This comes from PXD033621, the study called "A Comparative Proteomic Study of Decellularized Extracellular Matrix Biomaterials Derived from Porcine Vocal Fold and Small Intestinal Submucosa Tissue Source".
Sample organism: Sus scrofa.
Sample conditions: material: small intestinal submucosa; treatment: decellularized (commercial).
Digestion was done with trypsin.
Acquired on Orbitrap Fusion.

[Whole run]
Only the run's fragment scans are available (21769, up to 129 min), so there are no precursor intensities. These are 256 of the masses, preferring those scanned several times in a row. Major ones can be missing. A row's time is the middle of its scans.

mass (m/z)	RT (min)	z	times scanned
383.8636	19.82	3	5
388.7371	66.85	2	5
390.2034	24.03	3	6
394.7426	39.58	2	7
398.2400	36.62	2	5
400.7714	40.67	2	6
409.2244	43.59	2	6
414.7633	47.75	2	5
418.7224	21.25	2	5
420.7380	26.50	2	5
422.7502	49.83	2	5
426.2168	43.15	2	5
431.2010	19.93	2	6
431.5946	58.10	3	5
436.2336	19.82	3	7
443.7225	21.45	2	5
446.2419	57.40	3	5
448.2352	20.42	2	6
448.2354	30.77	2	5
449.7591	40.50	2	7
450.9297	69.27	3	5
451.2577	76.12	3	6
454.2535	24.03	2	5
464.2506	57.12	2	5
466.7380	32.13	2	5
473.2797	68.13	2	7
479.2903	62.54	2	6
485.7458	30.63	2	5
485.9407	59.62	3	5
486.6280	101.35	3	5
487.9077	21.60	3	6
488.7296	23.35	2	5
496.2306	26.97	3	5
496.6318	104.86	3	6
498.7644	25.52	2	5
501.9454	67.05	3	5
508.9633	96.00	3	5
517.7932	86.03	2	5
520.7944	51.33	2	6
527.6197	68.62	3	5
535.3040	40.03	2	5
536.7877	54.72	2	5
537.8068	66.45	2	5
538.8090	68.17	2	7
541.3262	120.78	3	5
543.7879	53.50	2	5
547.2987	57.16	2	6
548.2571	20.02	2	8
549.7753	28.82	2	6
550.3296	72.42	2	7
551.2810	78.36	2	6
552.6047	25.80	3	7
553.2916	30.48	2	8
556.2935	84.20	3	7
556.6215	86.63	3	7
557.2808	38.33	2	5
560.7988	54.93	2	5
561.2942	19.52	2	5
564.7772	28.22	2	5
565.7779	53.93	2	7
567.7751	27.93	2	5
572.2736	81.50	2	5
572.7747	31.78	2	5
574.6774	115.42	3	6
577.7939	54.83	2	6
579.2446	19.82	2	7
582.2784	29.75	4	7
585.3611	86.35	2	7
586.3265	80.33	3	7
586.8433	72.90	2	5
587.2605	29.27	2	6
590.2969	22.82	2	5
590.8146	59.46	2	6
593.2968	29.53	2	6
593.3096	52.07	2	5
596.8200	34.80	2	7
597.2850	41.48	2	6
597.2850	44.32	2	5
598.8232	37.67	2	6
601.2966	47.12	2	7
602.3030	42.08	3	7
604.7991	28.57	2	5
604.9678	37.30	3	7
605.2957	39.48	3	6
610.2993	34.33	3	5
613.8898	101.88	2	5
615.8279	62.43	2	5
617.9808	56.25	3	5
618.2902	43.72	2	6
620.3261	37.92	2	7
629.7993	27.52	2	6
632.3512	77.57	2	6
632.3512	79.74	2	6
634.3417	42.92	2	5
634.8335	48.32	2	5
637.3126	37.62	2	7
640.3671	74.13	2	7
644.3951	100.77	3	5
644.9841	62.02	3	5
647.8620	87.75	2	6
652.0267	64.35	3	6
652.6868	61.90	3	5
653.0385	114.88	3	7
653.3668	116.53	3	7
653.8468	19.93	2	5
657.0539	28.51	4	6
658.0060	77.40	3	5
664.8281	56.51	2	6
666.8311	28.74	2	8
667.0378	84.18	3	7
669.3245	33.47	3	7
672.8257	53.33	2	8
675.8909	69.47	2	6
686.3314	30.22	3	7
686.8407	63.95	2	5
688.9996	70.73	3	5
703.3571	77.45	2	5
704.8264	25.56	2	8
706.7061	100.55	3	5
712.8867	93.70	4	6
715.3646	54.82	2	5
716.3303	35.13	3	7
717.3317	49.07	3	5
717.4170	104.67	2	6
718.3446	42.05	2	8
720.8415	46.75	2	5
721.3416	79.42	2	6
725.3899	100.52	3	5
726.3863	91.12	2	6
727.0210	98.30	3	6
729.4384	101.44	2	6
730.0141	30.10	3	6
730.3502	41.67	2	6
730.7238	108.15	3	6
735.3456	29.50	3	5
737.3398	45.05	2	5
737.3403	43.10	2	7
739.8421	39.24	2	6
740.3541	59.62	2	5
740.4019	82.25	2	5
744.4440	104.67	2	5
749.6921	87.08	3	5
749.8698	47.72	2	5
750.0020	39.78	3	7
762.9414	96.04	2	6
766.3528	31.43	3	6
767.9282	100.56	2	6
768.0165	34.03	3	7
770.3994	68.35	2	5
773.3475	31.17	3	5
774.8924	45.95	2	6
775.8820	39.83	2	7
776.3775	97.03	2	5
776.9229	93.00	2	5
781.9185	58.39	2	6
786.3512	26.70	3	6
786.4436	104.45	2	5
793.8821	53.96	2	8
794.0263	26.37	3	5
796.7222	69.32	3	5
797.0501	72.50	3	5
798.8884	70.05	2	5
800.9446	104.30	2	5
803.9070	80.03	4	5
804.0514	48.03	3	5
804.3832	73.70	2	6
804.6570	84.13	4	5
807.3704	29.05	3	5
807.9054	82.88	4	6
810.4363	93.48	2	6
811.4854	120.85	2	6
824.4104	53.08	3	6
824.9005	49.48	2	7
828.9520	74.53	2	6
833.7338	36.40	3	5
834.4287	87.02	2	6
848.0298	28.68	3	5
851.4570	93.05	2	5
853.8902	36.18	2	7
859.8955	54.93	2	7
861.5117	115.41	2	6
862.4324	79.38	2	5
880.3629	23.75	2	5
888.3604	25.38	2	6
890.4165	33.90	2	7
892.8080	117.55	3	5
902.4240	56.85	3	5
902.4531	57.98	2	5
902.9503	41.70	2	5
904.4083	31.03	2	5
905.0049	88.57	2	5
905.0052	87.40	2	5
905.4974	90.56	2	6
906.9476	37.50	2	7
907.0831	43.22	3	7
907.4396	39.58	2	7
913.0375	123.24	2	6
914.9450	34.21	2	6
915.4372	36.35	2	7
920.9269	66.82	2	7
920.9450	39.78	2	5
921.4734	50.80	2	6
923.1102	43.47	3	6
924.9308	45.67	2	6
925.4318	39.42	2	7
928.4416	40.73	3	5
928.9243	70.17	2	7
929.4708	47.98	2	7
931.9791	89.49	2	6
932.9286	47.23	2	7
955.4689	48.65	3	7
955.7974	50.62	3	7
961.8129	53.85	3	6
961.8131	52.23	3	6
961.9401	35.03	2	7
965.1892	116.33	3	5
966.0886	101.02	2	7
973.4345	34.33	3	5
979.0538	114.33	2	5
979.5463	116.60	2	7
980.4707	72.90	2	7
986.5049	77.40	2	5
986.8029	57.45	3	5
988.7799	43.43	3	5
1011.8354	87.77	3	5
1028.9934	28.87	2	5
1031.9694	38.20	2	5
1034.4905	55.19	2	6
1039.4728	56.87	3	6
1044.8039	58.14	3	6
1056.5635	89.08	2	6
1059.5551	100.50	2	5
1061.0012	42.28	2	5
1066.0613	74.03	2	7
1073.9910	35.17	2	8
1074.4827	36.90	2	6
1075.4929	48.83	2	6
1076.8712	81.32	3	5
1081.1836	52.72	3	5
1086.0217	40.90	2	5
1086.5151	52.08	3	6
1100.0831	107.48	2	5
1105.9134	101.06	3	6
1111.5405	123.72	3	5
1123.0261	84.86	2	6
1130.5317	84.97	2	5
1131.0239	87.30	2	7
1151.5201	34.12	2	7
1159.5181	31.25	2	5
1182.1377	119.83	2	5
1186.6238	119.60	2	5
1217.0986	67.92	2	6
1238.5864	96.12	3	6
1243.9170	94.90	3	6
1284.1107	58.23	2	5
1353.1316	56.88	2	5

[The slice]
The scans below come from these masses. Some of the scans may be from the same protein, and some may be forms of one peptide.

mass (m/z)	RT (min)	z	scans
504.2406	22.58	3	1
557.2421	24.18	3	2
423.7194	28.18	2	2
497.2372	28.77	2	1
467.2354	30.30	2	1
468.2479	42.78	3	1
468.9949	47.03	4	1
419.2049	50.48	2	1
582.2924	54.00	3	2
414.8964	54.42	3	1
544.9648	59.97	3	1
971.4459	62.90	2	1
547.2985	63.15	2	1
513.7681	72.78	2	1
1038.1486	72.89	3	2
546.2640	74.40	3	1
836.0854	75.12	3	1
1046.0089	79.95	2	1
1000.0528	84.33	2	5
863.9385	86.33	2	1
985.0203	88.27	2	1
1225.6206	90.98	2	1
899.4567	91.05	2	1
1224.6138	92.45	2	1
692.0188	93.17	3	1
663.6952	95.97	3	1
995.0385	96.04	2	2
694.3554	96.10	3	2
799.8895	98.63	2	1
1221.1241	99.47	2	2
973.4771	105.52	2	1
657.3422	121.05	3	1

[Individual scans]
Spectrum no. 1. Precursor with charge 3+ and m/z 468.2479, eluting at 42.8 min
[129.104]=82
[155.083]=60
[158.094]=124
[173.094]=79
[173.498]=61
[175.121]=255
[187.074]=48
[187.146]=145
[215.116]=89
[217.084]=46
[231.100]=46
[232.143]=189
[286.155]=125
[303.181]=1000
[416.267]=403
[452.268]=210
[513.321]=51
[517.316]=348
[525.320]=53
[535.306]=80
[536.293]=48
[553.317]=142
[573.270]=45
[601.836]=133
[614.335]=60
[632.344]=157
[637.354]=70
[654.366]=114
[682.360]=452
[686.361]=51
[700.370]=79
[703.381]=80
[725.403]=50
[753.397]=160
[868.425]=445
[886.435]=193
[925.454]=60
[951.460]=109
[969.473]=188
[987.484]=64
Likeliest peptide: EALRTEADTIAGR
Match probability: 99%
From: Olfactomedin like 3 (OLFML3, H6UWK6)
Explained peaks: 158.094 -> y1-17 | 173.094 -> a2 | 175.121 -> y1 | 187.074 -> internal AD | 215.116 -> y2-17 | 217.084 -> internal DT | 231.100 -> internal TE | 232.143 -> y2 | 286.155 -> y3-17 | 303.181 -> y3 | 416.267 -> y4 | 452.268 -> b4-18 | 517.316 -> y5 | 553.317 -> b5-18 | 601.836 -> y11^2+ | 614.335 -> y6-18 | 632.344 -> y6 | 637.354 -> y12^2+ | 682.360 -> b6-18 | 686.361 -> y7-17 | 700.370 -> b6 | 703.381 -> y7 | 753.397 -> b7-18 | 868.425 -> b8-18 | 886.435 -> b8 | 969.473 -> b9-18 | 987.484 -> b9

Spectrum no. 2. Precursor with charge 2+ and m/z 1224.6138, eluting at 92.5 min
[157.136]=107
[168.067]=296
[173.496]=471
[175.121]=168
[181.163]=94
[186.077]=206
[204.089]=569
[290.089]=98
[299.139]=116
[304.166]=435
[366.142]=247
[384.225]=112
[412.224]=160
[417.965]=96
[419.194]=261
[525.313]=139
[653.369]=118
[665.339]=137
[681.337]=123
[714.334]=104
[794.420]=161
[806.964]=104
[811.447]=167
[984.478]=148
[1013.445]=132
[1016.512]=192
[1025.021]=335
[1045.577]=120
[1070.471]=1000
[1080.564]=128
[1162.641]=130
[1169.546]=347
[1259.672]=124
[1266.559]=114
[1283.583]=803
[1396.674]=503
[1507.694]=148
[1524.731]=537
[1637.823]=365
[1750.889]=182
Likeliest peptide: ALSQPSNLLQLNVGNAM(diox)FVDER
Match probability: 90%
From: Serpin domain-containing protein (A0A8D0S8K0)
Explained peaks: 157.136 -> a2 | 175.121 -> y1 | 299.139 -> internal PSN | 304.166 -> y2 | 412.224 -> internal PSNL | 419.194 -> y3 | 525.313 -> internal PSNLL | 653.369 -> internal PSNLLQ | 665.339 -> y5 | 681.337 -> b7-17 | 794.420 -> b8-17 | 811.447 -> b8 | 1013.445 -> y8 | 1016.512 -> y18-17^2+ | 1025.021 -> y18^2+ | 1070.471 -> y9 | 1169.546 -> y10 | 1266.559 -> y11-17 | 1283.583 -> y11 | 1396.674 -> y12 | 1507.694 -> y13-17 | 1524.731 -> y13 | 1637.823 -> y14 | 1750.889 -> y15

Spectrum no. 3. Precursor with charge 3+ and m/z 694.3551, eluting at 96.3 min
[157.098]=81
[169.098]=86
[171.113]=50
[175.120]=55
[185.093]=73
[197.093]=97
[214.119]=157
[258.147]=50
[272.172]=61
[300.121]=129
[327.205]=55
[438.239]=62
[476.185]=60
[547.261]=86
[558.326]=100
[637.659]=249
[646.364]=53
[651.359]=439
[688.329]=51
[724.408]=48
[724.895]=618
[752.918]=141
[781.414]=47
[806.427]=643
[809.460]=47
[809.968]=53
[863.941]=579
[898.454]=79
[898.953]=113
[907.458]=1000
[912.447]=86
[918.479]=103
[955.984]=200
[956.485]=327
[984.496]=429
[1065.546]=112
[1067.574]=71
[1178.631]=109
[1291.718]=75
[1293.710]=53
Likeliest peptide: LGPSDYFGEIALLM(diox)NRPR
Match probability: 80%
Runners-up: something unlisted - 20%
From: cAMP-dependent protein kinase type I-alpha regulatory subunit (PRKAR1A, P07802), if the peptide is right
Explained peaks: 157.098 -> internal PS-28 | 171.113 -> b2 | 175.120 -> y1 | 185.093 -> internal PS | 272.172 -> y2 | 300.121 -> internal PSD | 558.326 -> y9^2+ | 637.659 -> y16^3+ | 651.359 -> y11^2+ | 688.329 -> y5-17 | 724.895 -> y12^2+ | 806.427 -> y13^2+ | 863.941 -> y14^2+ | 898.454 -> y15-18^2+ | 898.953 -> y15-18^2+ 13C | 907.458 -> y15^2+ | 955.984 -> y16^2+ | 956.485 -> y16^2+ 13C | 984.496 -> y17^2+

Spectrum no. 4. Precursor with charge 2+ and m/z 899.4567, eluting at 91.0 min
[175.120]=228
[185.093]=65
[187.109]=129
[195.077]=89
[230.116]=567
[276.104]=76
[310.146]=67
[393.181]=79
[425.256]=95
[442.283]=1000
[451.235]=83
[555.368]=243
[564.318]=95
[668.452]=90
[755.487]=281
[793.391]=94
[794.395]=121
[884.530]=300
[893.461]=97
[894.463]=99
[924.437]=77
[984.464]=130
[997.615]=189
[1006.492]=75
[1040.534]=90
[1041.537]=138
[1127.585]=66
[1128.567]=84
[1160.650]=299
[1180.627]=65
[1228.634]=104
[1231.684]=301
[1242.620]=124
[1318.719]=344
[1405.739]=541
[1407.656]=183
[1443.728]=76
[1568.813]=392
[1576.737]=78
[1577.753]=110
Likeliest peptide: TQYSSAM(diox)LESLLPGIR
Match probability: 90%
From: Aminopeptidase (NPEPPS, A0A8D1IV89)
Explained peaks: 175.120 -> y1 | 230.116 -> b2 | 393.181 -> b3 | 425.256 -> y4-17 | 442.283 -> y4 | 555.368 -> y5 | 668.452 -> y6 | 755.487 -> y7 | 884.530 -> y8 | 997.615 -> y9 | 1160.650 -> y10 | 1231.684 -> y11 | 1318.719 -> y12 | 1405.739 -> y13 | 1568.813 -> y14

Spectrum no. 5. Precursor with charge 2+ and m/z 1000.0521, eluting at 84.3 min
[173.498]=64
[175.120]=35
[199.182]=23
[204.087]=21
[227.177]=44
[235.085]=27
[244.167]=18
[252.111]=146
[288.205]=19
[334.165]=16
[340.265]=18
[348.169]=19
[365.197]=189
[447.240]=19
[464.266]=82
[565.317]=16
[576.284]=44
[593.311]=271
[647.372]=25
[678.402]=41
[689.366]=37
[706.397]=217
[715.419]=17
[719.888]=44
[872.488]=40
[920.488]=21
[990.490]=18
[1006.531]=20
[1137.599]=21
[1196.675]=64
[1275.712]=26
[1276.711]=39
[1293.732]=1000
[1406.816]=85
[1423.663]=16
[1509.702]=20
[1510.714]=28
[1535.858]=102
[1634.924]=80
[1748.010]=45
Likeliest peptide: NHLVEIPPNLPSSLAELR
Match probability: 99%
From: Biglycan (A0A481D0A9)
Explained peaks: 175.120 -> y1 | 235.085 -> b2-17 | 252.111 -> b2 | 288.205 -> y2 | 348.169 -> b3-17 | 365.197 -> b3 | 447.240 -> b4-17 | 464.266 -> b4 | 565.317 -> a5 | 576.284 -> b5-17 | 593.311 -> b5 | 647.372 -> y12^2+ | 678.402 -> a6 | 689.366 -> b6-17 | 706.397 -> b6 | 872.488 -> y8 | 1196.675 -> y11 | 1275.712 -> y12-18 | 1276.711 -> y12-17 | 1293.732 -> y12 | 1406.816 -> y13 | 1535.858 -> y14 | 1634.924 -> y15 | 1748.010 -> y16

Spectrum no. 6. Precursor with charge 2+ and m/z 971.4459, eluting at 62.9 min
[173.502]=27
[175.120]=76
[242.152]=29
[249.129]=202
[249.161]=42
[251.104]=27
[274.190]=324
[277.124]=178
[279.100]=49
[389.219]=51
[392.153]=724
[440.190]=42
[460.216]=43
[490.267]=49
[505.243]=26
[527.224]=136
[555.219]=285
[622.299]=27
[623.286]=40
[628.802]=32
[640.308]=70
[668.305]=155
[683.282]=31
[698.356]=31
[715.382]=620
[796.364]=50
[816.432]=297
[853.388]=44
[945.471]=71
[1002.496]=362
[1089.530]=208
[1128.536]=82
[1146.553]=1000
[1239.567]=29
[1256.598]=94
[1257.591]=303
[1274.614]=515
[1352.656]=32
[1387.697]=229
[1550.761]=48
Likeliest peptide: M(diox)LDYLQGSGETPQTDVR
Match probability: 85%
Runners-up: something unlisted - 15%
From: Neutral alpha-glucosidase AB (GANAB, P79403)
Explained peaks: 175.120 -> y1 | 242.152 -> internal LQ | 249.129 -> a2 | 251.104 -> internal DY-28 | 274.190 -> y2 | 277.124 -> b2 | 279.100 -> internal DY | 389.219 -> y3 | 392.153 -> b3 | 490.267 -> y4 | 527.224 -> a4 | 555.219 -> b4 | 628.802 -> y12-18^2+ | 640.308 -> a5 | 668.305 -> b5 | 698.356 -> y6-17 | 715.382 -> y6 | 796.364 -> b6 | 816.432 -> y7 | 853.388 -> b7 | 945.471 -> y8 | 1002.496 -> y9 | 1089.530 -> y10 | 1128.536 -> y11-18 | 1146.553 -> y11 | 1256.598 -> y12-18 | 1257.591 -> y12-17 | 1274.614 -> y12 | 1387.697 -> y13 | 1550.761 -> y14

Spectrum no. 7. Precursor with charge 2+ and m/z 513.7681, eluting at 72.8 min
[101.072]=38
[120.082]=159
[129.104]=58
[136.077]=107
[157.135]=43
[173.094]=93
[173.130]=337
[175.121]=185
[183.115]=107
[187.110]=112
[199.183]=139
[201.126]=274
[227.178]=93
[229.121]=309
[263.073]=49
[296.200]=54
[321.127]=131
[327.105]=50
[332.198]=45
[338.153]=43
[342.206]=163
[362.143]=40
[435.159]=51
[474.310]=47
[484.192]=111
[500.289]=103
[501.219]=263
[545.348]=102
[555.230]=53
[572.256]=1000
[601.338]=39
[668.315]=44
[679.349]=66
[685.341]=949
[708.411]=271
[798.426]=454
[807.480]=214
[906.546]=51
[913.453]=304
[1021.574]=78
Likeliest peptide: LDILAYM(diox)R
Match probability: 90%
From: Glutathione peroxidase (A0A8D1MGB1)
Explained peaks: 136.077 -> imm Y | 175.121 -> y1 | 199.183 -> internal IL-28 | 201.126 -> a2 | 227.178 -> internal IL | 229.121 -> b2 | 321.127 -> y2-17 | 327.105 -> internal YM(diox) | 338.153 -> y2 | 342.206 -> b3 | 484.192 -> y3-17 | 501.219 -> y3 | 555.230 -> y4-17 | 572.256 -> y4 | 668.315 -> y5-17 | 685.341 -> y5 | 798.426 -> y6 | 913.453 -> y7

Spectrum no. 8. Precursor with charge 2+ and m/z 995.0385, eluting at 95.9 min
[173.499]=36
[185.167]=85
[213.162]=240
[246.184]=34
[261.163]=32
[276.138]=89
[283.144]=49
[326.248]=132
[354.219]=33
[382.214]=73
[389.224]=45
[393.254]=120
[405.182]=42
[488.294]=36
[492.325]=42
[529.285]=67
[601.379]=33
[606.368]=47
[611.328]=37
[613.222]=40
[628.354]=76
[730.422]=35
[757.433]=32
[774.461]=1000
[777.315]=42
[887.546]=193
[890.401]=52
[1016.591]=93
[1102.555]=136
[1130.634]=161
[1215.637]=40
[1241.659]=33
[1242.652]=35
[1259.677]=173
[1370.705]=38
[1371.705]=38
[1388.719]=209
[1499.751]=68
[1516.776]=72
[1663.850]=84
Likeliest peptide: VLIFQEENEIPANVFVK
Match probability: 99%
From: Serum deprivation-response protein (A0A8D0IRC1)
Explained peaks: 185.167 -> a2 | 213.162 -> b2 | 246.184 -> y2 | 261.163 -> internal IF | 276.138 -> internal FQ | 283.144 -> internal PAN | 326.248 -> b3 | 382.214 -> internal PANV | 389.224 -> internal IFQ | 393.254 -> y3 | 405.182 -> internal FQE | 492.325 -> y4 | 529.285 -> internal PANVF | 601.379 -> b5 | 606.368 -> y5 | 628.354 -> internal PANVFV | 730.422 -> b6 | 757.433 -> y7-17 | 774.461 -> y7 | 887.546 -> y8 | 1016.591 -> y9 | 1102.555 -> b9 | 1130.634 -> y10 | 1215.637 -> b10 | 1241.659 -> y11-18 | 1242.652 -> y11-17 | 1259.677 -> y11 | 1370.705 -> y12-18 | 1371.705 -> y12-17 | 1388.719 -> y12 | 1499.751 -> y13-17 | 1516.776 -> y13 | 1663.850 -> y14

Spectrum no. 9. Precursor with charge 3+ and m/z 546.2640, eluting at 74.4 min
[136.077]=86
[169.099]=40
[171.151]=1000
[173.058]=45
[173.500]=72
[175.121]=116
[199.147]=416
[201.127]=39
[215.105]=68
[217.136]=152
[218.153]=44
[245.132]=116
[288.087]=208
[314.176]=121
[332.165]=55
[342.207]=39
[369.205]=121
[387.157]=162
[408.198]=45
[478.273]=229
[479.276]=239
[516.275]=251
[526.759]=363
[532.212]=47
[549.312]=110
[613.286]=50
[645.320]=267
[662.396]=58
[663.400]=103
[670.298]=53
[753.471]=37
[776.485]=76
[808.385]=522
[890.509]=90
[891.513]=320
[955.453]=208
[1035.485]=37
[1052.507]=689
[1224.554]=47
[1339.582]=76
Likeliest peptide: VVVN(deam)GDPFYEFGHR
Match probability: 95%
From: Galectin-4 (LGALS4, Q29058)
Explained peaks: 136.077 -> imm Y | 171.151 -> a2 | 173.058 -> internal N(deam)G | 175.121 -> y1 | 199.147 -> b2 | 215.105 -> internal VN(deam) | 217.136 -> internal PF-28 | 245.132 -> internal PF | 288.087 -> internal N(deam)GD | 314.176 -> internal VVN(deam) | 369.205 -> y3 | 387.157 -> internal VN(deam)GD | 408.198 -> internal PFY | 516.275 -> y4 | 526.759 -> y8^2+ | 645.320 -> y5 | 670.298 -> y11^2+ | 808.385 -> y6 | 955.453 -> y7 | 1035.485 -> y8-17 | 1052.507 -> y8 | 1224.554 -> y10 | 1339.582 -> y11

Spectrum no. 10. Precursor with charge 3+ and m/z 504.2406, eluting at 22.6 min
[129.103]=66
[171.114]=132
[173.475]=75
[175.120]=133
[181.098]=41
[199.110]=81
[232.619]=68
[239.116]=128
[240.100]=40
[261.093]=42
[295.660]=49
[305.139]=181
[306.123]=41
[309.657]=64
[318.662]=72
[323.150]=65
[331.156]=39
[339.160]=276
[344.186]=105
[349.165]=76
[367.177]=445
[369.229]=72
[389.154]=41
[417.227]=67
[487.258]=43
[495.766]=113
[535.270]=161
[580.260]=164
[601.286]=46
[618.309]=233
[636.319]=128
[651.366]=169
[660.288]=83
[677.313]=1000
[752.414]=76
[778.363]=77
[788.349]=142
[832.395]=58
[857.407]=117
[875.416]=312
Likeliest peptide: HTQPATPTPM(diox)QNR
Match probability: 90%
From: PDZ and LIM domain protein 7 (PDLIM7, A0A4X1SDF2)
Explained peaks: 171.114 -> internal TP-28 | 175.120 -> y1 | 181.098 -> internal TP-18 | 199.110 -> internal TP | 232.619 -> b4^2+ | 239.116 -> b2 | 261.093 -> internal PM(diox) | 309.657 -> b6-18^2+ | 318.662 -> b6^2+ | 339.160 -> y5^2+ | 349.165 -> b3-18 | 367.177 -> b3 | 389.154 -> internal PM(diox)Q | 417.227 -> y3 | 535.270 -> b5 | 580.260 -> y4 | 618.309 -> b6-18 | 636.319 -> b6 | 660.288 -> y5-17 | 677.313 -> y5 | 778.363 -> y6 | 857.407 -> y7-18 | 875.416 -> y7

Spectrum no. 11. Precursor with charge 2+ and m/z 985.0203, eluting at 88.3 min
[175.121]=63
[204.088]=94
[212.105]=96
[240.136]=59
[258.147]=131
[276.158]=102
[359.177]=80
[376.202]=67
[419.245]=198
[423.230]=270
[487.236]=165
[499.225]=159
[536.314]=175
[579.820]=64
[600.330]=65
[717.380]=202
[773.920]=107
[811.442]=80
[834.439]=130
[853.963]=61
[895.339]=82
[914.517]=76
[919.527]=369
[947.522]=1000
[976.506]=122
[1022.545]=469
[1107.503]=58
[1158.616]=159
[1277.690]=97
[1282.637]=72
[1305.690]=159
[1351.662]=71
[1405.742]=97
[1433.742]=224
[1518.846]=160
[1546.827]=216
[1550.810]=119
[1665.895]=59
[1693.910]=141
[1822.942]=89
Likeliest peptide: YVRPGGGFIPNFQLFEK
Match probability: 99%
From: Glutathione peroxidase (A0A8D1MGB1)
Explained peaks: 212.105 -> internal PN | 258.147 -> y2-18 | 276.158 -> y2 | 359.177 -> internal PNF | 419.245 -> b3 | 423.230 -> y3 | 487.236 -> internal PNFQ | 536.314 -> y4 | 579.820 -> b11^2+ | 717.380 -> b13^2+ | 773.920 -> b14^2+ | 811.442 -> y6 | 834.439 -> b8 | 853.963 -> y15^2+ | 919.527 -> a9 | 947.522 -> b9 | 976.506 -> prec-17^2+ | 1022.545 -> y8 | 1158.616 -> b11 | 1277.690 -> a12 | 1305.690 -> b12 | 1433.742 -> b13 | 1518.846 -> a14 | 1546.827 -> b14 | 1550.810 -> y14 | 1693.910 -> b15 | 1822.942 -> b16

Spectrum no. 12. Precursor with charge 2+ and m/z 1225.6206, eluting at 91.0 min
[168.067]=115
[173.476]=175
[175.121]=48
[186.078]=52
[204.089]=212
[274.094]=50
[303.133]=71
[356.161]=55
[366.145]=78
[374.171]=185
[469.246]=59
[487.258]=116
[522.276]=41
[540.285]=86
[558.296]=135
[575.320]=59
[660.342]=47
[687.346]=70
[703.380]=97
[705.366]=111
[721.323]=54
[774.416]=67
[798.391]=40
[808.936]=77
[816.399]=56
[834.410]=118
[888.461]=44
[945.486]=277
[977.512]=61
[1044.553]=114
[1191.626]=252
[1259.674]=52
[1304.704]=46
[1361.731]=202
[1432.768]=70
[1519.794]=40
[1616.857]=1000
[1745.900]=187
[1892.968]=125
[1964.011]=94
Likeliest peptide: SSQALAFEPSAGIFVGNAGATGLER
Match probability: 99%
From: Collagen alpha-1(XV) chain (A0A480RME8)
Explained peaks: 175.121 -> y1 | 303.133 -> b3 | 356.161 -> b4-18 | 374.171 -> b4 | 469.246 -> b5-18 | 487.258 -> b5 | 540.285 -> b6-18 | 558.296 -> b6 | 575.320 -> y5 | 687.346 -> b7-18 | 703.380 -> y7 | 705.366 -> b7 | 774.416 -> y8 | 808.936 -> y17^2+ | 816.399 -> b8-18 | 834.410 -> b8 | 888.461 -> y9 | 945.486 -> y10 | 1044.553 -> y11 | 1191.626 -> y12 | 1304.704 -> y13 | 1361.731 -> y14 | 1432.768 -> y15 | 1519.794 -> y16 | 1616.857 -> y17 | 1745.900 -> y18 | 1892.968 -> y19 | 1964.011 -> y20

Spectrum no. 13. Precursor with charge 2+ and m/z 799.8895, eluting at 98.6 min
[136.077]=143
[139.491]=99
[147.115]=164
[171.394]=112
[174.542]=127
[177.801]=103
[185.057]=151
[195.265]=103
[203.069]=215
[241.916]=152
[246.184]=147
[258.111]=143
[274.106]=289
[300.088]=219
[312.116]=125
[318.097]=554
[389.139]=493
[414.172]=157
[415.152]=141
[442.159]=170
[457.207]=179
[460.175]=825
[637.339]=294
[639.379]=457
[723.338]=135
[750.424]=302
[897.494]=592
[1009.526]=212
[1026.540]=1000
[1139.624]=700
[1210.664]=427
Likeliest peptide: DSDAAIEFINNYVK
Match probability: 99%
From: a variant or close relative of Serpin domain-containing protein (A0A8D0S8K0)
Explained peaks: 136.077 -> imm Y | 147.115 -> y1 | 185.057 -> b2-18 | 203.069 -> b2 | 246.184 -> y2 | 258.111 -> internal DAA | 274.106 -> internal SDA | 300.088 -> b3-18 | 318.097 -> b3 | 389.139 -> b4 | 442.159 -> b5-18 | 460.175 -> b5 | 637.339 -> y5 | 750.424 -> y6 | 897.494 -> y7 | 1026.540 -> y8 | 1139.624 -> y9 | 1210.664 -> y10

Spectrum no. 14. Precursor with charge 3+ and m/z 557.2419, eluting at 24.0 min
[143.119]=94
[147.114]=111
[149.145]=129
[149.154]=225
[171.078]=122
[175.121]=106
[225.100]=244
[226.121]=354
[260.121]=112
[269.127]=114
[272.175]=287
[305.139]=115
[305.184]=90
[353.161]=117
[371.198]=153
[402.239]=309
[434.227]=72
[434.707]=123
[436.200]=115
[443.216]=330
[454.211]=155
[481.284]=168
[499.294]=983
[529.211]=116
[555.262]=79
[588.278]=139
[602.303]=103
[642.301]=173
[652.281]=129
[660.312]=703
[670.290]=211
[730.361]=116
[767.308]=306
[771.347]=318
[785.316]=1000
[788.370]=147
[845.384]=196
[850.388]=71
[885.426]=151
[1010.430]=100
Likeliest peptide: HSQTTDDPQC(cm)PPGTK
Match probability: 99%
From: Collagen type IV alpha 1 chain (COL4A1, A0A8D1P524)
Explained peaks: 147.114 -> y1 | 225.100 -> b2 | 226.121 -> internal PQ | 269.127 -> b5-18^2+ | 305.184 -> y3 | 353.161 -> b3 | 402.239 -> y4 | 434.707 -> y8-17^2+ | 436.200 -> b4-18 | 443.216 -> y8^2+ | 454.211 -> b4 | 481.284 -> y5-18 | 499.294 -> y5 | 555.262 -> b5 | 642.301 -> y6-18 | 652.281 -> b6-18 | 660.312 -> y6 | 670.290 -> b6 | 767.308 -> b7-18 | 771.347 -> y7-17 | 785.316 -> b7 | 788.370 -> y7 | 885.426 -> y8 | 1010.430 -> b9

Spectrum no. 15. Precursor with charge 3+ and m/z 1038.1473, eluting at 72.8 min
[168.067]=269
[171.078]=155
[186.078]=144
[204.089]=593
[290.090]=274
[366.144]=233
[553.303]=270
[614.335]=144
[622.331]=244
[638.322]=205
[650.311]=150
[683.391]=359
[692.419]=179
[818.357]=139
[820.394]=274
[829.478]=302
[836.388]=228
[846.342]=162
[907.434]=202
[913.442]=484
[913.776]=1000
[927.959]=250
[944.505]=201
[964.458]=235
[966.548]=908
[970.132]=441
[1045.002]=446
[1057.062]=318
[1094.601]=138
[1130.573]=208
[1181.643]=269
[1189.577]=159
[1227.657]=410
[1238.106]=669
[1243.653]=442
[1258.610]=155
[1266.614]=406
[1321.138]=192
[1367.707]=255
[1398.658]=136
Likeliest peptide: GFP(ox)GPP(ox)GPDGLP(ox)GSM(ox)GP(ox)P(ox)GTP(ox)SVDHGFLVTR
Match probability: 30%
Runners-up: something unlisted - 70%
From: Collagen type IV alpha 1 chain (COL4A1, A0A8D1P524), if the peptide is right
Explained peaks: 622.331 -> y11^2+ | 692.419 -> y6 | 829.478 -> y7 | 907.434 -> y17-18^2+ | 944.505 -> y8 | 970.132 -> y29^3+ | 1045.002 -> y20^2+ | 1243.653 -> y11 | 1321.138 -> y26^2+

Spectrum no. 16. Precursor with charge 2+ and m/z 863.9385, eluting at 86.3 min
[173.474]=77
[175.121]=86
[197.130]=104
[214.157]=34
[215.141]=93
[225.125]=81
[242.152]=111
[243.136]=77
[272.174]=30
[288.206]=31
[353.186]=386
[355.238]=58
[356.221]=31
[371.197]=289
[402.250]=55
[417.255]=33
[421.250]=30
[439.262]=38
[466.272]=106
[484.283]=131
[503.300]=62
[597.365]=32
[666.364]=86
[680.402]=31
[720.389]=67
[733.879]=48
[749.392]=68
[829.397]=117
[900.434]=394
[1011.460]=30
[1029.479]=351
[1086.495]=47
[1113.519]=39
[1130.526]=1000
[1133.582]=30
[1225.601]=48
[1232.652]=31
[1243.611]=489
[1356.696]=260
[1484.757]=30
Likeliest peptide: ELQLLTEAM(diox)YTNLR
Match probability: 90%
From: Prostacyclin synthase (A0A4X1UHI7)
Explained peaks: 175.121 -> y1 | 214.157 -> internal LQ-28 | 215.141 -> a2 | 225.125 -> b2-18 | 242.152 -> internal LQ | 243.136 -> b2 | 288.206 -> y2 | 353.186 -> b3-18 | 355.238 -> internal LQL | 371.197 -> b3 | 402.250 -> y3 | 466.272 -> b4-18 | 484.283 -> b4 | 503.300 -> y4 | 597.365 -> b5 | 666.364 -> y5 | 680.402 -> b6-18 | 733.879 -> y12-18^2+ | 829.397 -> y6 | 900.434 -> y7 | 1011.460 -> y8-18 | 1029.479 -> y8 | 1130.526 -> y9 | 1225.601 -> y10-18 | 1243.611 -> y10 | 1356.696 -> y11 | 1484.757 -> y12

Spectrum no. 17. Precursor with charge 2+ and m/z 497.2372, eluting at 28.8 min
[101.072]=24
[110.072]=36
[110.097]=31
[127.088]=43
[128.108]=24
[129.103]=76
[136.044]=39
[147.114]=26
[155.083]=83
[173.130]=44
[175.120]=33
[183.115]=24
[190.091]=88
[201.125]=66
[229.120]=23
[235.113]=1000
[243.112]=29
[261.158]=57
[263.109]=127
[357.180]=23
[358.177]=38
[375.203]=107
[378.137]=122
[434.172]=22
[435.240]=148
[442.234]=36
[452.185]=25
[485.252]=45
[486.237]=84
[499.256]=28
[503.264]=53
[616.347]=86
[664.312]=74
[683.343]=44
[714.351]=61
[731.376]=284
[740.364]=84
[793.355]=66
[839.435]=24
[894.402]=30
Likeliest peptide: VTEGGDPYR
Match probability: 90%
From: Neutral alpha-glucosidase AB (GANAB, P79403)
Explained peaks: 173.130 -> a2 | 175.120 -> y1 | 183.115 -> b2-18 | 201.125 -> b2 | 435.240 -> y3 | 664.312 -> y6 | 793.355 -> y7 | 894.402 -> y8

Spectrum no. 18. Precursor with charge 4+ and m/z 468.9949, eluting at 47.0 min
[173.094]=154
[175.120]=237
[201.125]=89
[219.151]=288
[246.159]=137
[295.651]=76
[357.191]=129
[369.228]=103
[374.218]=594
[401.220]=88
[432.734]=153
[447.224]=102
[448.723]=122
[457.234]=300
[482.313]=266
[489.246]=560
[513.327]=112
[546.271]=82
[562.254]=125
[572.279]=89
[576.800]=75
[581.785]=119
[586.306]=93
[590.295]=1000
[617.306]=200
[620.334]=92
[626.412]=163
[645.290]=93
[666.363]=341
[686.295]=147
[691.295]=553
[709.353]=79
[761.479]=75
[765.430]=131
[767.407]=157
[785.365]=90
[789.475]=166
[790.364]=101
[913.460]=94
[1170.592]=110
Likeliest peptide: KVFSHQADLSGITDQAR
Match probability: 90%
From: Serpin domain-containing protein (A0A8D0S8K0)
Explained peaks: 175.120 -> y1 | 201.125 -> internal LS | 246.159 -> y2 | 295.651 -> y5^2+ | 357.191 -> y3-17 | 374.218 -> y3 | 448.723 -> b8-17^2+ | 457.234 -> b8^2+ | 489.246 -> y4 | 572.279 -> y5-18 | 576.800 -> b11-18^2+ | 590.295 -> y5 | 913.460 -> b8 | 1170.592 -> b11

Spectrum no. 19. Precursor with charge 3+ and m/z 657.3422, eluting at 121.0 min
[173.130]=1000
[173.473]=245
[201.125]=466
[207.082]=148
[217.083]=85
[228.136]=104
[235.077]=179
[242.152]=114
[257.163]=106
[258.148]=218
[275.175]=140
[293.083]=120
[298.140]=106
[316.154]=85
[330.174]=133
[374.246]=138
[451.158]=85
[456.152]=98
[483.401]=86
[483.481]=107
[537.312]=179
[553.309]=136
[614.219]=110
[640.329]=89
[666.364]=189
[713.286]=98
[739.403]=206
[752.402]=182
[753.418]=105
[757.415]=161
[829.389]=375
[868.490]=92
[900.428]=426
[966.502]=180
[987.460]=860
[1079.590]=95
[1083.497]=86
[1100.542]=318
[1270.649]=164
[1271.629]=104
Likeliest peptide: SIVSELAGLLSAM(diox)EYVQK
Match probability: 90%
From: Signal transducer and activator of transcription 3 (STAT3, Q19S50)
Explained peaks: 173.130 -> a2 | 201.125 -> b2 | 207.082 -> internal AM(diox)-28 | 217.083 -> internal SE | 228.136 -> internal VQ | 235.077 -> internal AM(diox) | 242.152 -> internal LAG | 257.163 -> y2-18 | 258.148 -> y2-17 | 275.175 -> y2 | 293.083 -> internal M(diox)E | 316.154 -> internal VSE | 374.246 -> y3 | 451.158 -> internal SAM(diox)E | 456.152 -> internal M(diox)EY | 537.312 -> y4 | 666.364 -> y5 | 739.403 -> b8-18 | 757.415 -> b8 | 829.389 -> y6 | 900.428 -> y7 | 987.460 -> y8 | 1100.542 -> y9 | 1270.649 -> y11

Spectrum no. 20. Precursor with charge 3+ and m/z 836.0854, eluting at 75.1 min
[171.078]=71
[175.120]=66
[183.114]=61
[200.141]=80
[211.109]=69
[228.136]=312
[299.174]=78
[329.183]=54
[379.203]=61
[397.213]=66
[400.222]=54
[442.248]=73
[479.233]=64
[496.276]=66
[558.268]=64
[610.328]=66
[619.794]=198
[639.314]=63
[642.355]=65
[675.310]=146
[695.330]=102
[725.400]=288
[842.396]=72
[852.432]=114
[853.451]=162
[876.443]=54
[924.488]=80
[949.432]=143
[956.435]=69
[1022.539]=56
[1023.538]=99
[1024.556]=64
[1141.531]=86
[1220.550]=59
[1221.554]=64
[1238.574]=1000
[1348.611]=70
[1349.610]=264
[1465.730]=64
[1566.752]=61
Likeliest peptide: LNATNIELATVQPGQNFHM(diox)FTK
Match probability: 40%
Runners-up: something unlisted - 60%
From: Proteasome subunit alpha type (PSMA5, A0A8D0NTD4), if the peptide is right
Explained peaks: 200.141 -> a2 | 211.109 -> b2-17 | 228.136 -> b2 | 299.174 -> b3 | 329.183 -> internal TNI | 400.222 -> b4 | 558.268 -> y4 | 610.328 -> b6-17 | 619.794 -> y10^2+ | 675.310 -> y11-17^2+ | 695.330 -> y5 | 842.396 -> y6 | 956.435 -> y7 | 1024.556 -> b10-17 | 1141.531 -> y9 | 1220.550 -> y10-18 | 1221.554 -> y10-17 | 1238.574 -> y10 | 1348.611 -> y11-18 | 1349.610 -> y11-17 | 1566.752 -> y13

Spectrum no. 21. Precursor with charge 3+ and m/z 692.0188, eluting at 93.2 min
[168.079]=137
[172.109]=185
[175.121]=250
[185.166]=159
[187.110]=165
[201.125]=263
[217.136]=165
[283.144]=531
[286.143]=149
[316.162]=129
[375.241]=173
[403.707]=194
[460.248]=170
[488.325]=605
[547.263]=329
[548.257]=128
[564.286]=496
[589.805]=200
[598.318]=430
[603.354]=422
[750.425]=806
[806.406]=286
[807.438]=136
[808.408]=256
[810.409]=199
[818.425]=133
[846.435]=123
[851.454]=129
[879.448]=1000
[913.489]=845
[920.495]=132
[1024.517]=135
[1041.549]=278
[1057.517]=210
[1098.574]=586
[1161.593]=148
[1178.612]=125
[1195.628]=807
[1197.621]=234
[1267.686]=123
Likeliest peptide: KSSFNPFAPGQYFDLSIR
Match probability: 99%
From: Galectin-4 (LGALS4, Q29058)
Explained peaks: 175.121 -> y1 | 201.125 -> internal LS | 283.144 -> internal PGQ | 286.143 -> b3-17 | 375.241 -> y3 | 488.325 -> y4 | 547.263 -> b5-17 | 564.286 -> b5 | 589.805 -> y10-17^2+ | 598.318 -> y10^2+ | 603.354 -> y5 | 750.425 -> y6 | 808.408 -> b7 | 851.454 -> a8 | 879.448 -> b8 | 913.489 -> y7 | 1024.517 -> y8-17 | 1041.549 -> y8 | 1098.574 -> y9 | 1161.593 -> b11 | 1195.628 -> y10

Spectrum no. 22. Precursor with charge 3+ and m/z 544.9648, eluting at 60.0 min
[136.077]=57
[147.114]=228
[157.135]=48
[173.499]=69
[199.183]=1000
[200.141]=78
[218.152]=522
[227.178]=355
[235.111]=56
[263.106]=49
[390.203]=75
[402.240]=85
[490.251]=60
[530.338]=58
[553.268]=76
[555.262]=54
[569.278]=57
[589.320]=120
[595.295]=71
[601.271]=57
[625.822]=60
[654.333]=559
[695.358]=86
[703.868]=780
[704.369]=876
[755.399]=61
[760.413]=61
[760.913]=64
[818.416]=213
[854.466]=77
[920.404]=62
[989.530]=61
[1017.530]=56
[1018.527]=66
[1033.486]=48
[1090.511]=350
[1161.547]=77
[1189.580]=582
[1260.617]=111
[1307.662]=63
Likeliest peptide: LIVGLM(diox)RPPAYGDAK
Match probability: 85%
Runners-up: something unlisted - 15%
From: Annexin (A0A8D0RSK3)
Explained peaks: 136.077 -> imm Y | 147.114 -> y1 | 199.183 -> a2 | 200.141 -> y2-18 | 218.152 -> y2 | 227.178 -> b2 | 235.111 -> internal AY | 390.203 -> y4 | 490.251 -> internal GLM(diox)R | 553.268 -> y5 | 569.278 -> y10^2+ | 601.271 -> internal PPAYGD | 625.822 -> y11^2+ | 654.333 -> y12^2+ | 695.358 -> y13-17^2+ | 703.868 -> y13^2+ | 704.369 -> y13^2+ 13C | 760.413 -> y14^2+ | 760.913 -> y14^2+ 13C | 818.416 -> y8 | 1307.662 -> y12

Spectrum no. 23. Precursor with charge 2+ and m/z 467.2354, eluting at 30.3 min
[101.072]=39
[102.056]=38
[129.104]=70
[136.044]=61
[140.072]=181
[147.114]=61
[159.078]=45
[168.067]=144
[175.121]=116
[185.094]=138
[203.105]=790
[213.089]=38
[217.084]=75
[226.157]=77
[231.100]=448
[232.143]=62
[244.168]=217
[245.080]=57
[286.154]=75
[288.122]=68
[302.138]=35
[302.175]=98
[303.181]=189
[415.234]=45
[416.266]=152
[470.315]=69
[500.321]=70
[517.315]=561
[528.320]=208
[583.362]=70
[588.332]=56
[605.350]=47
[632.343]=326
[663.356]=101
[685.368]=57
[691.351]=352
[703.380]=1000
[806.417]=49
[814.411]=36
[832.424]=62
Compared with scan 1, this peptide measures about 469.27 Da lighter. Shared peaks include that scan's y1, y2, y3, y4, y5, y6 and y7. Moved by the same mass: that scan's b6 to 231.100 (b2 here).
Likeliest peptide: TEADTIAGR
Match probability: 99%
From: Olfactomedin like 3 (OLFML3, H6UWK6)
Explained peaks: 102.056 -> imm E | 175.121 -> y1 | 203.105 -> a2 | 213.089 -> b2-18 | 217.084 -> internal DT | 231.100 -> b2 | 232.143 -> y2 | 286.154 -> y3-17 | 288.122 -> internal ADT | 302.138 -> b3 | 303.181 -> y3 | 416.266 -> y4 | 517.315 -> y5 | 632.343 -> y6 | 685.368 -> y7-18 | 703.380 -> y7 | 814.411 -> y8-18 | 832.424 -> y8

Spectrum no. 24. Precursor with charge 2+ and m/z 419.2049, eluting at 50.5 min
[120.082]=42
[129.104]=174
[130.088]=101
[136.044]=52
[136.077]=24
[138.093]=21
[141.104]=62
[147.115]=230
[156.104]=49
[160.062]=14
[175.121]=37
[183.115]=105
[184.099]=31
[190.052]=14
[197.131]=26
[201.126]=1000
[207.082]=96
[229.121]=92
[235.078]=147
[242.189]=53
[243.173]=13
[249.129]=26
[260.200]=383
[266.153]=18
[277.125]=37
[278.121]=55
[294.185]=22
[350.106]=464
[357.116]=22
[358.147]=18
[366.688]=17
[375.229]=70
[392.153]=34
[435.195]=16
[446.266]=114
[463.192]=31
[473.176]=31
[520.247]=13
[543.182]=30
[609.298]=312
Likeliest peptide: DLM(diox)ADLK
Match probability: 90%
From: Annexin (A0A8D0RSK3)
Explained peaks: 129.104 -> y1-18 | 130.088 -> y1-17 | 147.115 -> y1 | 201.126 -> a2 | 207.082 -> internal M(diox)A-28 | 229.121 -> b2 | 235.078 -> internal M(diox)A | 242.189 -> y2-18 | 243.173 -> y2-17 | 249.129 -> internal LM(diox)-28 | 260.200 -> y2 | 277.125 -> internal LM(diox) | 350.106 -> internal M(diox)AD | 375.229 -> y3 | 392.153 -> b3 | 435.195 -> a4 | 446.266 -> y4 | 463.192 -> b4 | 609.298 -> y5

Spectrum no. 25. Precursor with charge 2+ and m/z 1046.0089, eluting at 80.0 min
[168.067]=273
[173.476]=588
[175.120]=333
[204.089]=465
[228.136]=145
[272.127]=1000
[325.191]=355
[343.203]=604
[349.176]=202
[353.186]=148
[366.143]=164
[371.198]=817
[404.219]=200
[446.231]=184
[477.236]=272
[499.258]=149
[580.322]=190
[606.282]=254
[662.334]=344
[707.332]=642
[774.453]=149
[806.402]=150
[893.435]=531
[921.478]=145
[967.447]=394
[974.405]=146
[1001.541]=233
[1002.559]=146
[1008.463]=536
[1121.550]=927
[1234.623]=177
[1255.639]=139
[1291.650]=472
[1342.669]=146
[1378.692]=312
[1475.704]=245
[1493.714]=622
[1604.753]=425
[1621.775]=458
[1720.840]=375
Likeliest peptide: VDGVVQS(fo)SGILDSVTEQDSK
Match probability: 85%
Runners-up: something unlisted - 15%
From: Ig-like domain-containing protein (A0A4X1W4H6)
Explained peaks: 228.136 -> internal VQ | 272.127 -> b3 | 343.203 -> a4 | 349.176 -> y3 | 353.186 -> b4-18 | 371.198 -> b4 | 477.236 -> y4 | 580.322 -> b6-18 | 606.282 -> y5 | 707.332 -> y6 | 806.402 -> y7 | 893.435 -> y8 | 1008.463 -> y9 | 1121.550 -> y10 | 1234.623 -> y11 | 1291.650 -> y12 | 1378.692 -> y13 | 1475.704 -> y14-18 | 1493.714 -> y14 | 1604.753 -> y15-17 | 1621.775 -> y15 | 1720.840 -> y16

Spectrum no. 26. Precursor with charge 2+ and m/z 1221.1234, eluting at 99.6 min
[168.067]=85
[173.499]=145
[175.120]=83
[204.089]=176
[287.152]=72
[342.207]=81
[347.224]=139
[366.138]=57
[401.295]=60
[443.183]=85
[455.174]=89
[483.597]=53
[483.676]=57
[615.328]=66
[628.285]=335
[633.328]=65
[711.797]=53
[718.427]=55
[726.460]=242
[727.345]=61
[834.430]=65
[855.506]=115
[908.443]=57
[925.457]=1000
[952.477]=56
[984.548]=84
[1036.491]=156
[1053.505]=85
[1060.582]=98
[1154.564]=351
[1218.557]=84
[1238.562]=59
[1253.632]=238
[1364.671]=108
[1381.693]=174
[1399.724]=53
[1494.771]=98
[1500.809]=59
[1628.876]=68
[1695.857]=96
Likeliest peptide: LLDFGSLSNLQVTQPTVGM(diox)NFK
Match probability: 85%
Runners-up: something unlisted - 15%
From: Small ribosomal subunit protein eS17 (RPS17, Q6QAP7)
Explained peaks: 342.207 -> b3 | 615.328 -> b6-18 | 628.285 -> y5 | 633.328 -> b6 | 727.345 -> y6 | 908.443 -> y8-17 | 925.457 -> y8 | 1036.491 -> y9-17 | 1053.505 -> y9 | 1060.582 -> b10 | 1154.564 -> y10 | 1253.632 -> y11 | 1364.671 -> y12-17 | 1381.693 -> y12 | 1494.771 -> y13 | 1695.857 -> y15

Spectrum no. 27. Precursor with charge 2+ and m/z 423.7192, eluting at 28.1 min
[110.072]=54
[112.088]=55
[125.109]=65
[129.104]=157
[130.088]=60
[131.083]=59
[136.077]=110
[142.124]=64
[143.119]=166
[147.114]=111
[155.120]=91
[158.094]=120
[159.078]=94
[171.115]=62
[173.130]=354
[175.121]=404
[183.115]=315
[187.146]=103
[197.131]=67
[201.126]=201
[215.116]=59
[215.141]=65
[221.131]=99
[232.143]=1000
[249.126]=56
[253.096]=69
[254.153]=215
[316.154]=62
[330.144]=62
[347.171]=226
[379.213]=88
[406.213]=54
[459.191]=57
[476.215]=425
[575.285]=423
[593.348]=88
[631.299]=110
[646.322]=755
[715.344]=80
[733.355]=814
Likeliest peptide: LSAVEDGR
Match probability: 99%
From: Collagen alpha-1(XV) chain (A0A480RME8)
Explained peaks: 112.088 -> imm R-17 | 131.083 -> internal SA-28 | 143.119 -> internal AV-28 | 158.094 -> y1-17 | 159.078 -> internal SA | 171.115 -> internal AV | 173.130 -> a2 | 175.121 -> y1 | 183.115 -> b2-18 | 201.126 -> b2 | 215.116 -> y2-17 | 232.143 -> y2 | 254.153 -> b3-18 | 330.144 -> y3-17 | 347.171 -> y3 | 459.191 -> y4-17 | 476.215 -> y4 | 575.285 -> y5 | 646.322 -> y6 | 715.344 -> y7-18 | 733.355 -> y7

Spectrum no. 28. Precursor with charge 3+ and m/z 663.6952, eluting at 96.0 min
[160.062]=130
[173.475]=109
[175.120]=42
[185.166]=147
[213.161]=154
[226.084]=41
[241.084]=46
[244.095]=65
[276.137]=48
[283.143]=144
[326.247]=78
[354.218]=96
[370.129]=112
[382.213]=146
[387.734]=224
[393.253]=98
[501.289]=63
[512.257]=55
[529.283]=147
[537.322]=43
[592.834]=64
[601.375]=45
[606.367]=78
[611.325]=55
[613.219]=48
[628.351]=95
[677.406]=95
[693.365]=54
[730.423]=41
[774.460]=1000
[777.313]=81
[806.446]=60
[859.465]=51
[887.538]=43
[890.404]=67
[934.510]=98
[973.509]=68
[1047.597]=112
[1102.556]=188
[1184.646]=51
The same neutral mass as scan 8, in a different charge state and at about the same time. Shared peaks include scan 8's b3, b5, b6, b9, y3, y5, y7 and y8.
Likeliest peptide: VLIFQEENEIPANVFVK
Match probability: 99%
From: Serum deprivation-response protein (A0A8D0IRC1)
Explained peaks: 185.166 -> a2 | 213.161 -> b2 | 226.084 -> internal EN-18 | 244.095 -> internal EN | 276.137 -> internal FQ | 283.143 -> internal PAN | 326.247 -> b3 | 382.213 -> internal PANV | 387.734 -> y7^2+ | 393.253 -> y3 | 529.283 -> internal PANVF | 601.375 -> b5 | 606.367 -> y5 | 628.351 -> internal PANVFV | 677.406 -> y6 | 730.423 -> b6 | 774.460 -> y7 | 859.465 -> b7 | 887.538 -> y8 | 973.509 -> b8 | 1102.556 -> b9

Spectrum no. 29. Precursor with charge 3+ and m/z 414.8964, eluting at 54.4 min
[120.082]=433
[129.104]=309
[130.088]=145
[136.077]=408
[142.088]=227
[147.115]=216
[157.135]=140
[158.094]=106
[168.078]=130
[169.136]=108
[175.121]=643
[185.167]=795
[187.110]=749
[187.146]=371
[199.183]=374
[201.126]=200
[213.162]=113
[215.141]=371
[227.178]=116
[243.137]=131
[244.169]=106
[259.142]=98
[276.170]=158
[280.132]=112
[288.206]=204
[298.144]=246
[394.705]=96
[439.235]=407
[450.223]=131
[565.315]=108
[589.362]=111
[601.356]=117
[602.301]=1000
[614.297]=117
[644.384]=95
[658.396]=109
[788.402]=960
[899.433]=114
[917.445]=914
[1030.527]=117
Likeliest peptide: VIIEK(cm)YYTR
Match probability: 75%
Runners-up: something unlisted - 25%
From: Small ribosomal subunit protein eS17 (RPS17, Q6QAP7), if the peptide is right
Explained peaks: 136.077 -> imm Y | 158.094 -> y1-17 | 175.121 -> y1 | 185.167 -> a2 | 199.183 -> internal II-28 | 213.162 -> b2 | 215.141 -> internal IE-28 | 227.178 -> internal II | 243.137 -> internal IE | 259.142 -> y2-17 | 276.170 -> y2 | 394.705 -> y5^2+ | 439.235 -> y3 | 450.223 -> y6-18^2+ | 602.301 -> y4 | 788.402 -> y5 | 899.433 -> y6-18 | 917.445 -> y6 | 1030.527 -> y7

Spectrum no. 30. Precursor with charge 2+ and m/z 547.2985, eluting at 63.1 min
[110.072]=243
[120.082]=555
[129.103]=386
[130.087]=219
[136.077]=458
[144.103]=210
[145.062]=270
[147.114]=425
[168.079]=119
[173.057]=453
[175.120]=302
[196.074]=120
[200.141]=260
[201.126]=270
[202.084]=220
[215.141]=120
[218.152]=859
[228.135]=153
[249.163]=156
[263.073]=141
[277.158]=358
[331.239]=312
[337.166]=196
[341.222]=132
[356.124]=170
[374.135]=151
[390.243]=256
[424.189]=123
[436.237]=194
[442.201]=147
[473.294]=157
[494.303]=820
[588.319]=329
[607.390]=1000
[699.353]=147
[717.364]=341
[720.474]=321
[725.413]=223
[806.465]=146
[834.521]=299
Likeliest peptide: DGSNIIYIAK
Match probability: 99%
From: J domain-containing protein (A0A4X1UPE2)
Explained peaks: 129.103 -> y1-18 | 130.087 -> y1-17 | 136.077 -> imm Y | 145.062 -> a2 | 147.114 -> y1 | 173.057 -> b2 | 200.141 -> y2-18 | 201.126 -> y2-17 | 202.084 -> internal SN | 218.152 -> y2 | 228.135 -> internal NI | 249.163 -> internal IY-28 | 277.158 -> internal IY | 331.239 -> y3 | 341.222 -> internal NII | 356.124 -> b4-18 | 374.135 -> b4 | 390.243 -> internal IIY | 494.303 -> y4 | 607.390 -> y5 | 720.474 -> y6 | 834.521 -> y7

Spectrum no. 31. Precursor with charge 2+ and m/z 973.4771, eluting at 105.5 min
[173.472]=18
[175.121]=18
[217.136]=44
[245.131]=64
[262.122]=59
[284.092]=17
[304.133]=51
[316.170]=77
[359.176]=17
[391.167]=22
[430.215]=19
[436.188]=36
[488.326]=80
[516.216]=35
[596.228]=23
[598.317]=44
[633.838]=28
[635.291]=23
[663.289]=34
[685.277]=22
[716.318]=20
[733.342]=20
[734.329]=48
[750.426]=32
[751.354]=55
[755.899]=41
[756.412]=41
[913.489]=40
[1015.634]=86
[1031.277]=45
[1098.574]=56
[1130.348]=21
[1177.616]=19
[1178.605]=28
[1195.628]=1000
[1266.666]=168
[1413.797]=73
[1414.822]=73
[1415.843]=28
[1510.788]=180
Compared with scan 21, this peptide measures about 128.09 Da lighter. The peaks in common include that scan's y1, y4, y6, y7, y9, y10 and y10^2+. Moved by the same mass: scan 21's b5 to 436.188 (b4 here), b8 to 751.354 (b7 here).
Likeliest peptide: SSFNPFAPGQYFDLSIR
Match probability: 99%
From: Galectin-4 (LGALS4, Q29058)
Explained peaks: 175.121 -> y1 | 217.136 -> internal PF-28 | 245.131 -> internal PF | 262.122 -> internal FN | 304.133 -> b3-18 | 316.170 -> internal PFA | 359.176 -> internal FNP | 430.215 -> internal NPFA | 436.188 -> b4 | 488.326 -> y4 | 516.216 -> b5-17 | 598.317 -> y10^2+ | 633.838 -> y11^2+ | 663.289 -> b6-17 | 733.342 -> b7-18 | 734.329 -> b7-17 | 750.426 -> y6 | 751.354 -> b7 | 755.899 -> y13^2+ | 913.489 -> y7 | 1098.574 -> y9 | 1177.616 -> y10-18 | 1178.605 -> y10-17 | 1195.628 -> y10 | 1266.666 -> y11 | 1510.788 -> y13

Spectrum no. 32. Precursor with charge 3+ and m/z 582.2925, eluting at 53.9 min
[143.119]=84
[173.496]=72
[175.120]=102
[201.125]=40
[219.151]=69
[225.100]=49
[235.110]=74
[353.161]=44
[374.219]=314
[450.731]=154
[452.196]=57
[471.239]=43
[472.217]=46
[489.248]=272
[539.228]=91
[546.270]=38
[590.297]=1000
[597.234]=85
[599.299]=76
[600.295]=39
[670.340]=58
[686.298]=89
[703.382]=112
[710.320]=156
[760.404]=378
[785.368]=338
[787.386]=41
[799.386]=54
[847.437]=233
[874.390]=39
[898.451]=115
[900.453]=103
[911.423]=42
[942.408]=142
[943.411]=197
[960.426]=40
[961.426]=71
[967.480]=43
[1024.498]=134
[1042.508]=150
Compared with scan 18, this peptide measures about 128.09 Da lighter. The peaks in common include that scan's y1, y3, y4 and y5. Shifted by that mass: scan 18's b8 to 785.368 (b7 here), b11 to 1042.508 (b10 here).
Likeliest peptide: VFSHQADLSGITDQAR
Match probability: 99%
From: Serpin domain-containing protein (A0A8D0S8K0)
Explained peaks: 175.120 -> y1 | 201.125 -> internal LS | 219.151 -> a2 | 225.100 -> internal SH | 235.110 -> internal FS | 353.161 -> internal SHQ | 374.219 -> y3 | 452.196 -> internal HQAD | 471.239 -> b4 | 472.217 -> y4-17 | 489.248 -> y4 | 590.297 -> y5 | 599.299 -> b5 | 670.340 -> b6 | 703.382 -> y6 | 760.404 -> y7 | 785.368 -> b7 | 847.437 -> y8 | 898.451 -> b8 | 967.480 -> b9-18 | 1024.498 -> b10-18 | 1042.508 -> b10

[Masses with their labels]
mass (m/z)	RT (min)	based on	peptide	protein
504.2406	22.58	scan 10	HTQPATPTPM(diox)QNR	PDLIM7
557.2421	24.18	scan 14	HSQTTDDPQC(cm)PPGTK	COL4A1
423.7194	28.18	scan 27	LSAVEDGR	Collagen alpha-1(XV) chain (A0A480RME8)
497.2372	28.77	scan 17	VTEGGDPYR	GANAB
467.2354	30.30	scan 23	TEADTIAGR	OLFML3
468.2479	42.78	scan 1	EALRTEADTIAGR	OLFML3
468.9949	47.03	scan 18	KVFSHQADLSGITDQAR	Serpin domain-containing protein (A0A8D0S8K0)
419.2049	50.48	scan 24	DLM(diox)ADLK	Annexin (A0A8D0RSK3)
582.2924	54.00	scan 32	VFSHQADLSGITDQAR	Serpin domain-containing protein (A0A8D0S8K0)
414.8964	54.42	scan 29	VIIEK(cm)YYTR (uncertain)	RPS17, if the peptide is right
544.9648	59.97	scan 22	LIVGLM(diox)RPPAYGDAK	Annexin (A0A8D0RSK3)
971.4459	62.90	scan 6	M(diox)LDYLQGSGETPQTDVR	GANAB
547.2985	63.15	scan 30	DGSNIIYIAK	J domain-containing protein (A0A4X1UPE2)
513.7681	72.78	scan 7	LDILAYM(diox)R	Glutathione peroxidase (A0A8D1MGB1)
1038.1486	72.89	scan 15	GFP(ox)GPP(ox)GPDGLP(ox)GSM(ox)GP(ox)P(ox)GTP(ox)SVDHGFLVTR (only a guess)	COL4A1, if the peptide is right
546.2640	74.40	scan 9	VVVN(deam)GDPFYEFGHR	LGALS4
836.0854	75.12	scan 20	LNATNIELATVQPGQNFHM(diox)FTK (only a guess)	PSMA5, if the peptide is right
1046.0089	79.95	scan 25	VDGVVQS(fo)SGILDSVTEQDSK	Ig-like domain-containing protein (A0A4X1W4H6)
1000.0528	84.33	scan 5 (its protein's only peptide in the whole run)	NHLVEIPPNLPSSLAELR	Biglycan (A0A481D0A9) (rests on one peptide)
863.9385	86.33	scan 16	ELQLLTEAM(diox)YTNLR	Prostacyclin synthase (A0A4X1UHI7)
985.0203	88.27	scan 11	YVRPGGGFIPNFQLFEK	Glutathione peroxidase (A0A8D1MGB1)
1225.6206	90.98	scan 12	SSQALAFEPSAGIFVGNAGATGLER	Collagen alpha-1(XV) chain (A0A480RME8)
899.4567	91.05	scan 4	TQYSSAM(diox)LESLLPGIR	NPEPPS
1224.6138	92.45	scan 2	ALSQPSNLLQLNVGNAM(diox)FVDER	Serpin domain-containing protein (A0A8D0S8K0)
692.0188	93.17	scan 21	KSSFNPFAPGQYFDLSIR	LGALS4
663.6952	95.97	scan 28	VLIFQEENEIPANVFVK	Serum deprivation-response protein (A0A8D0IRC1)
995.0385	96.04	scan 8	VLIFQEENEIPANVFVK	Serum deprivation-response protein (A0A8D0IRC1)
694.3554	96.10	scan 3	LGPSDYFGEIALLM(diox)NRPR (uncertain)	PRKAR1A, if the peptide is right
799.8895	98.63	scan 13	DSDAAIEFINNYVK	a variant or close relative of Serpin domain-containing protein (A0A8D0S8K0)
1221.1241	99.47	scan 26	LLDFGSLSNLQVTQPTVGM(diox)NFK	RPS17
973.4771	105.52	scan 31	SSFNPFAPGQYFDLSIR	LGALS4
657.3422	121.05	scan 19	SIVSELAGLLSAM(diox)EYVQK	STAT3

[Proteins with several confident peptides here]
- Scans 1 and 23: 2 peptides of Olfactomedin like 3 (OLFML3, H6UWK6). These scans cover residues 74-86 of its 407 residues.
- Scans 2, 13, 18 and 32: 4 peptides of Serpin domain-containing protein (A0A8D0S8K0) or of its close relatives.
- Scans 6 and 17: 2 peptides of Neutral alpha-glucosidase AB (GANAB, P79403). These scans cover residues 270-278 and 338-354 of its 944 residues.
- Scans 7 and 11: 2 peptides of Glutathione peroxidase (A0A8D1MGB1). These scans cover residues 122-138 and 210-217 of its 227 residues.
- Scans 9, 21 and 31: 3 peptides of Galectin-4 (LGALS4, Q29058). These scans cover residues 114-127 and 262-279 of its 323 residues.
- Scans 12 and 27: 2 peptides of Collagen alpha-1(XV) chain (A0A480RME8). These scans cover residues 123-130 and 189-213 of its 1366 residues.
- Scans 22 and 24: 2 peptides of Annexin (A0A8D0RSK3). These scans cover residues 88-102 and 415-421 of its 676 residues.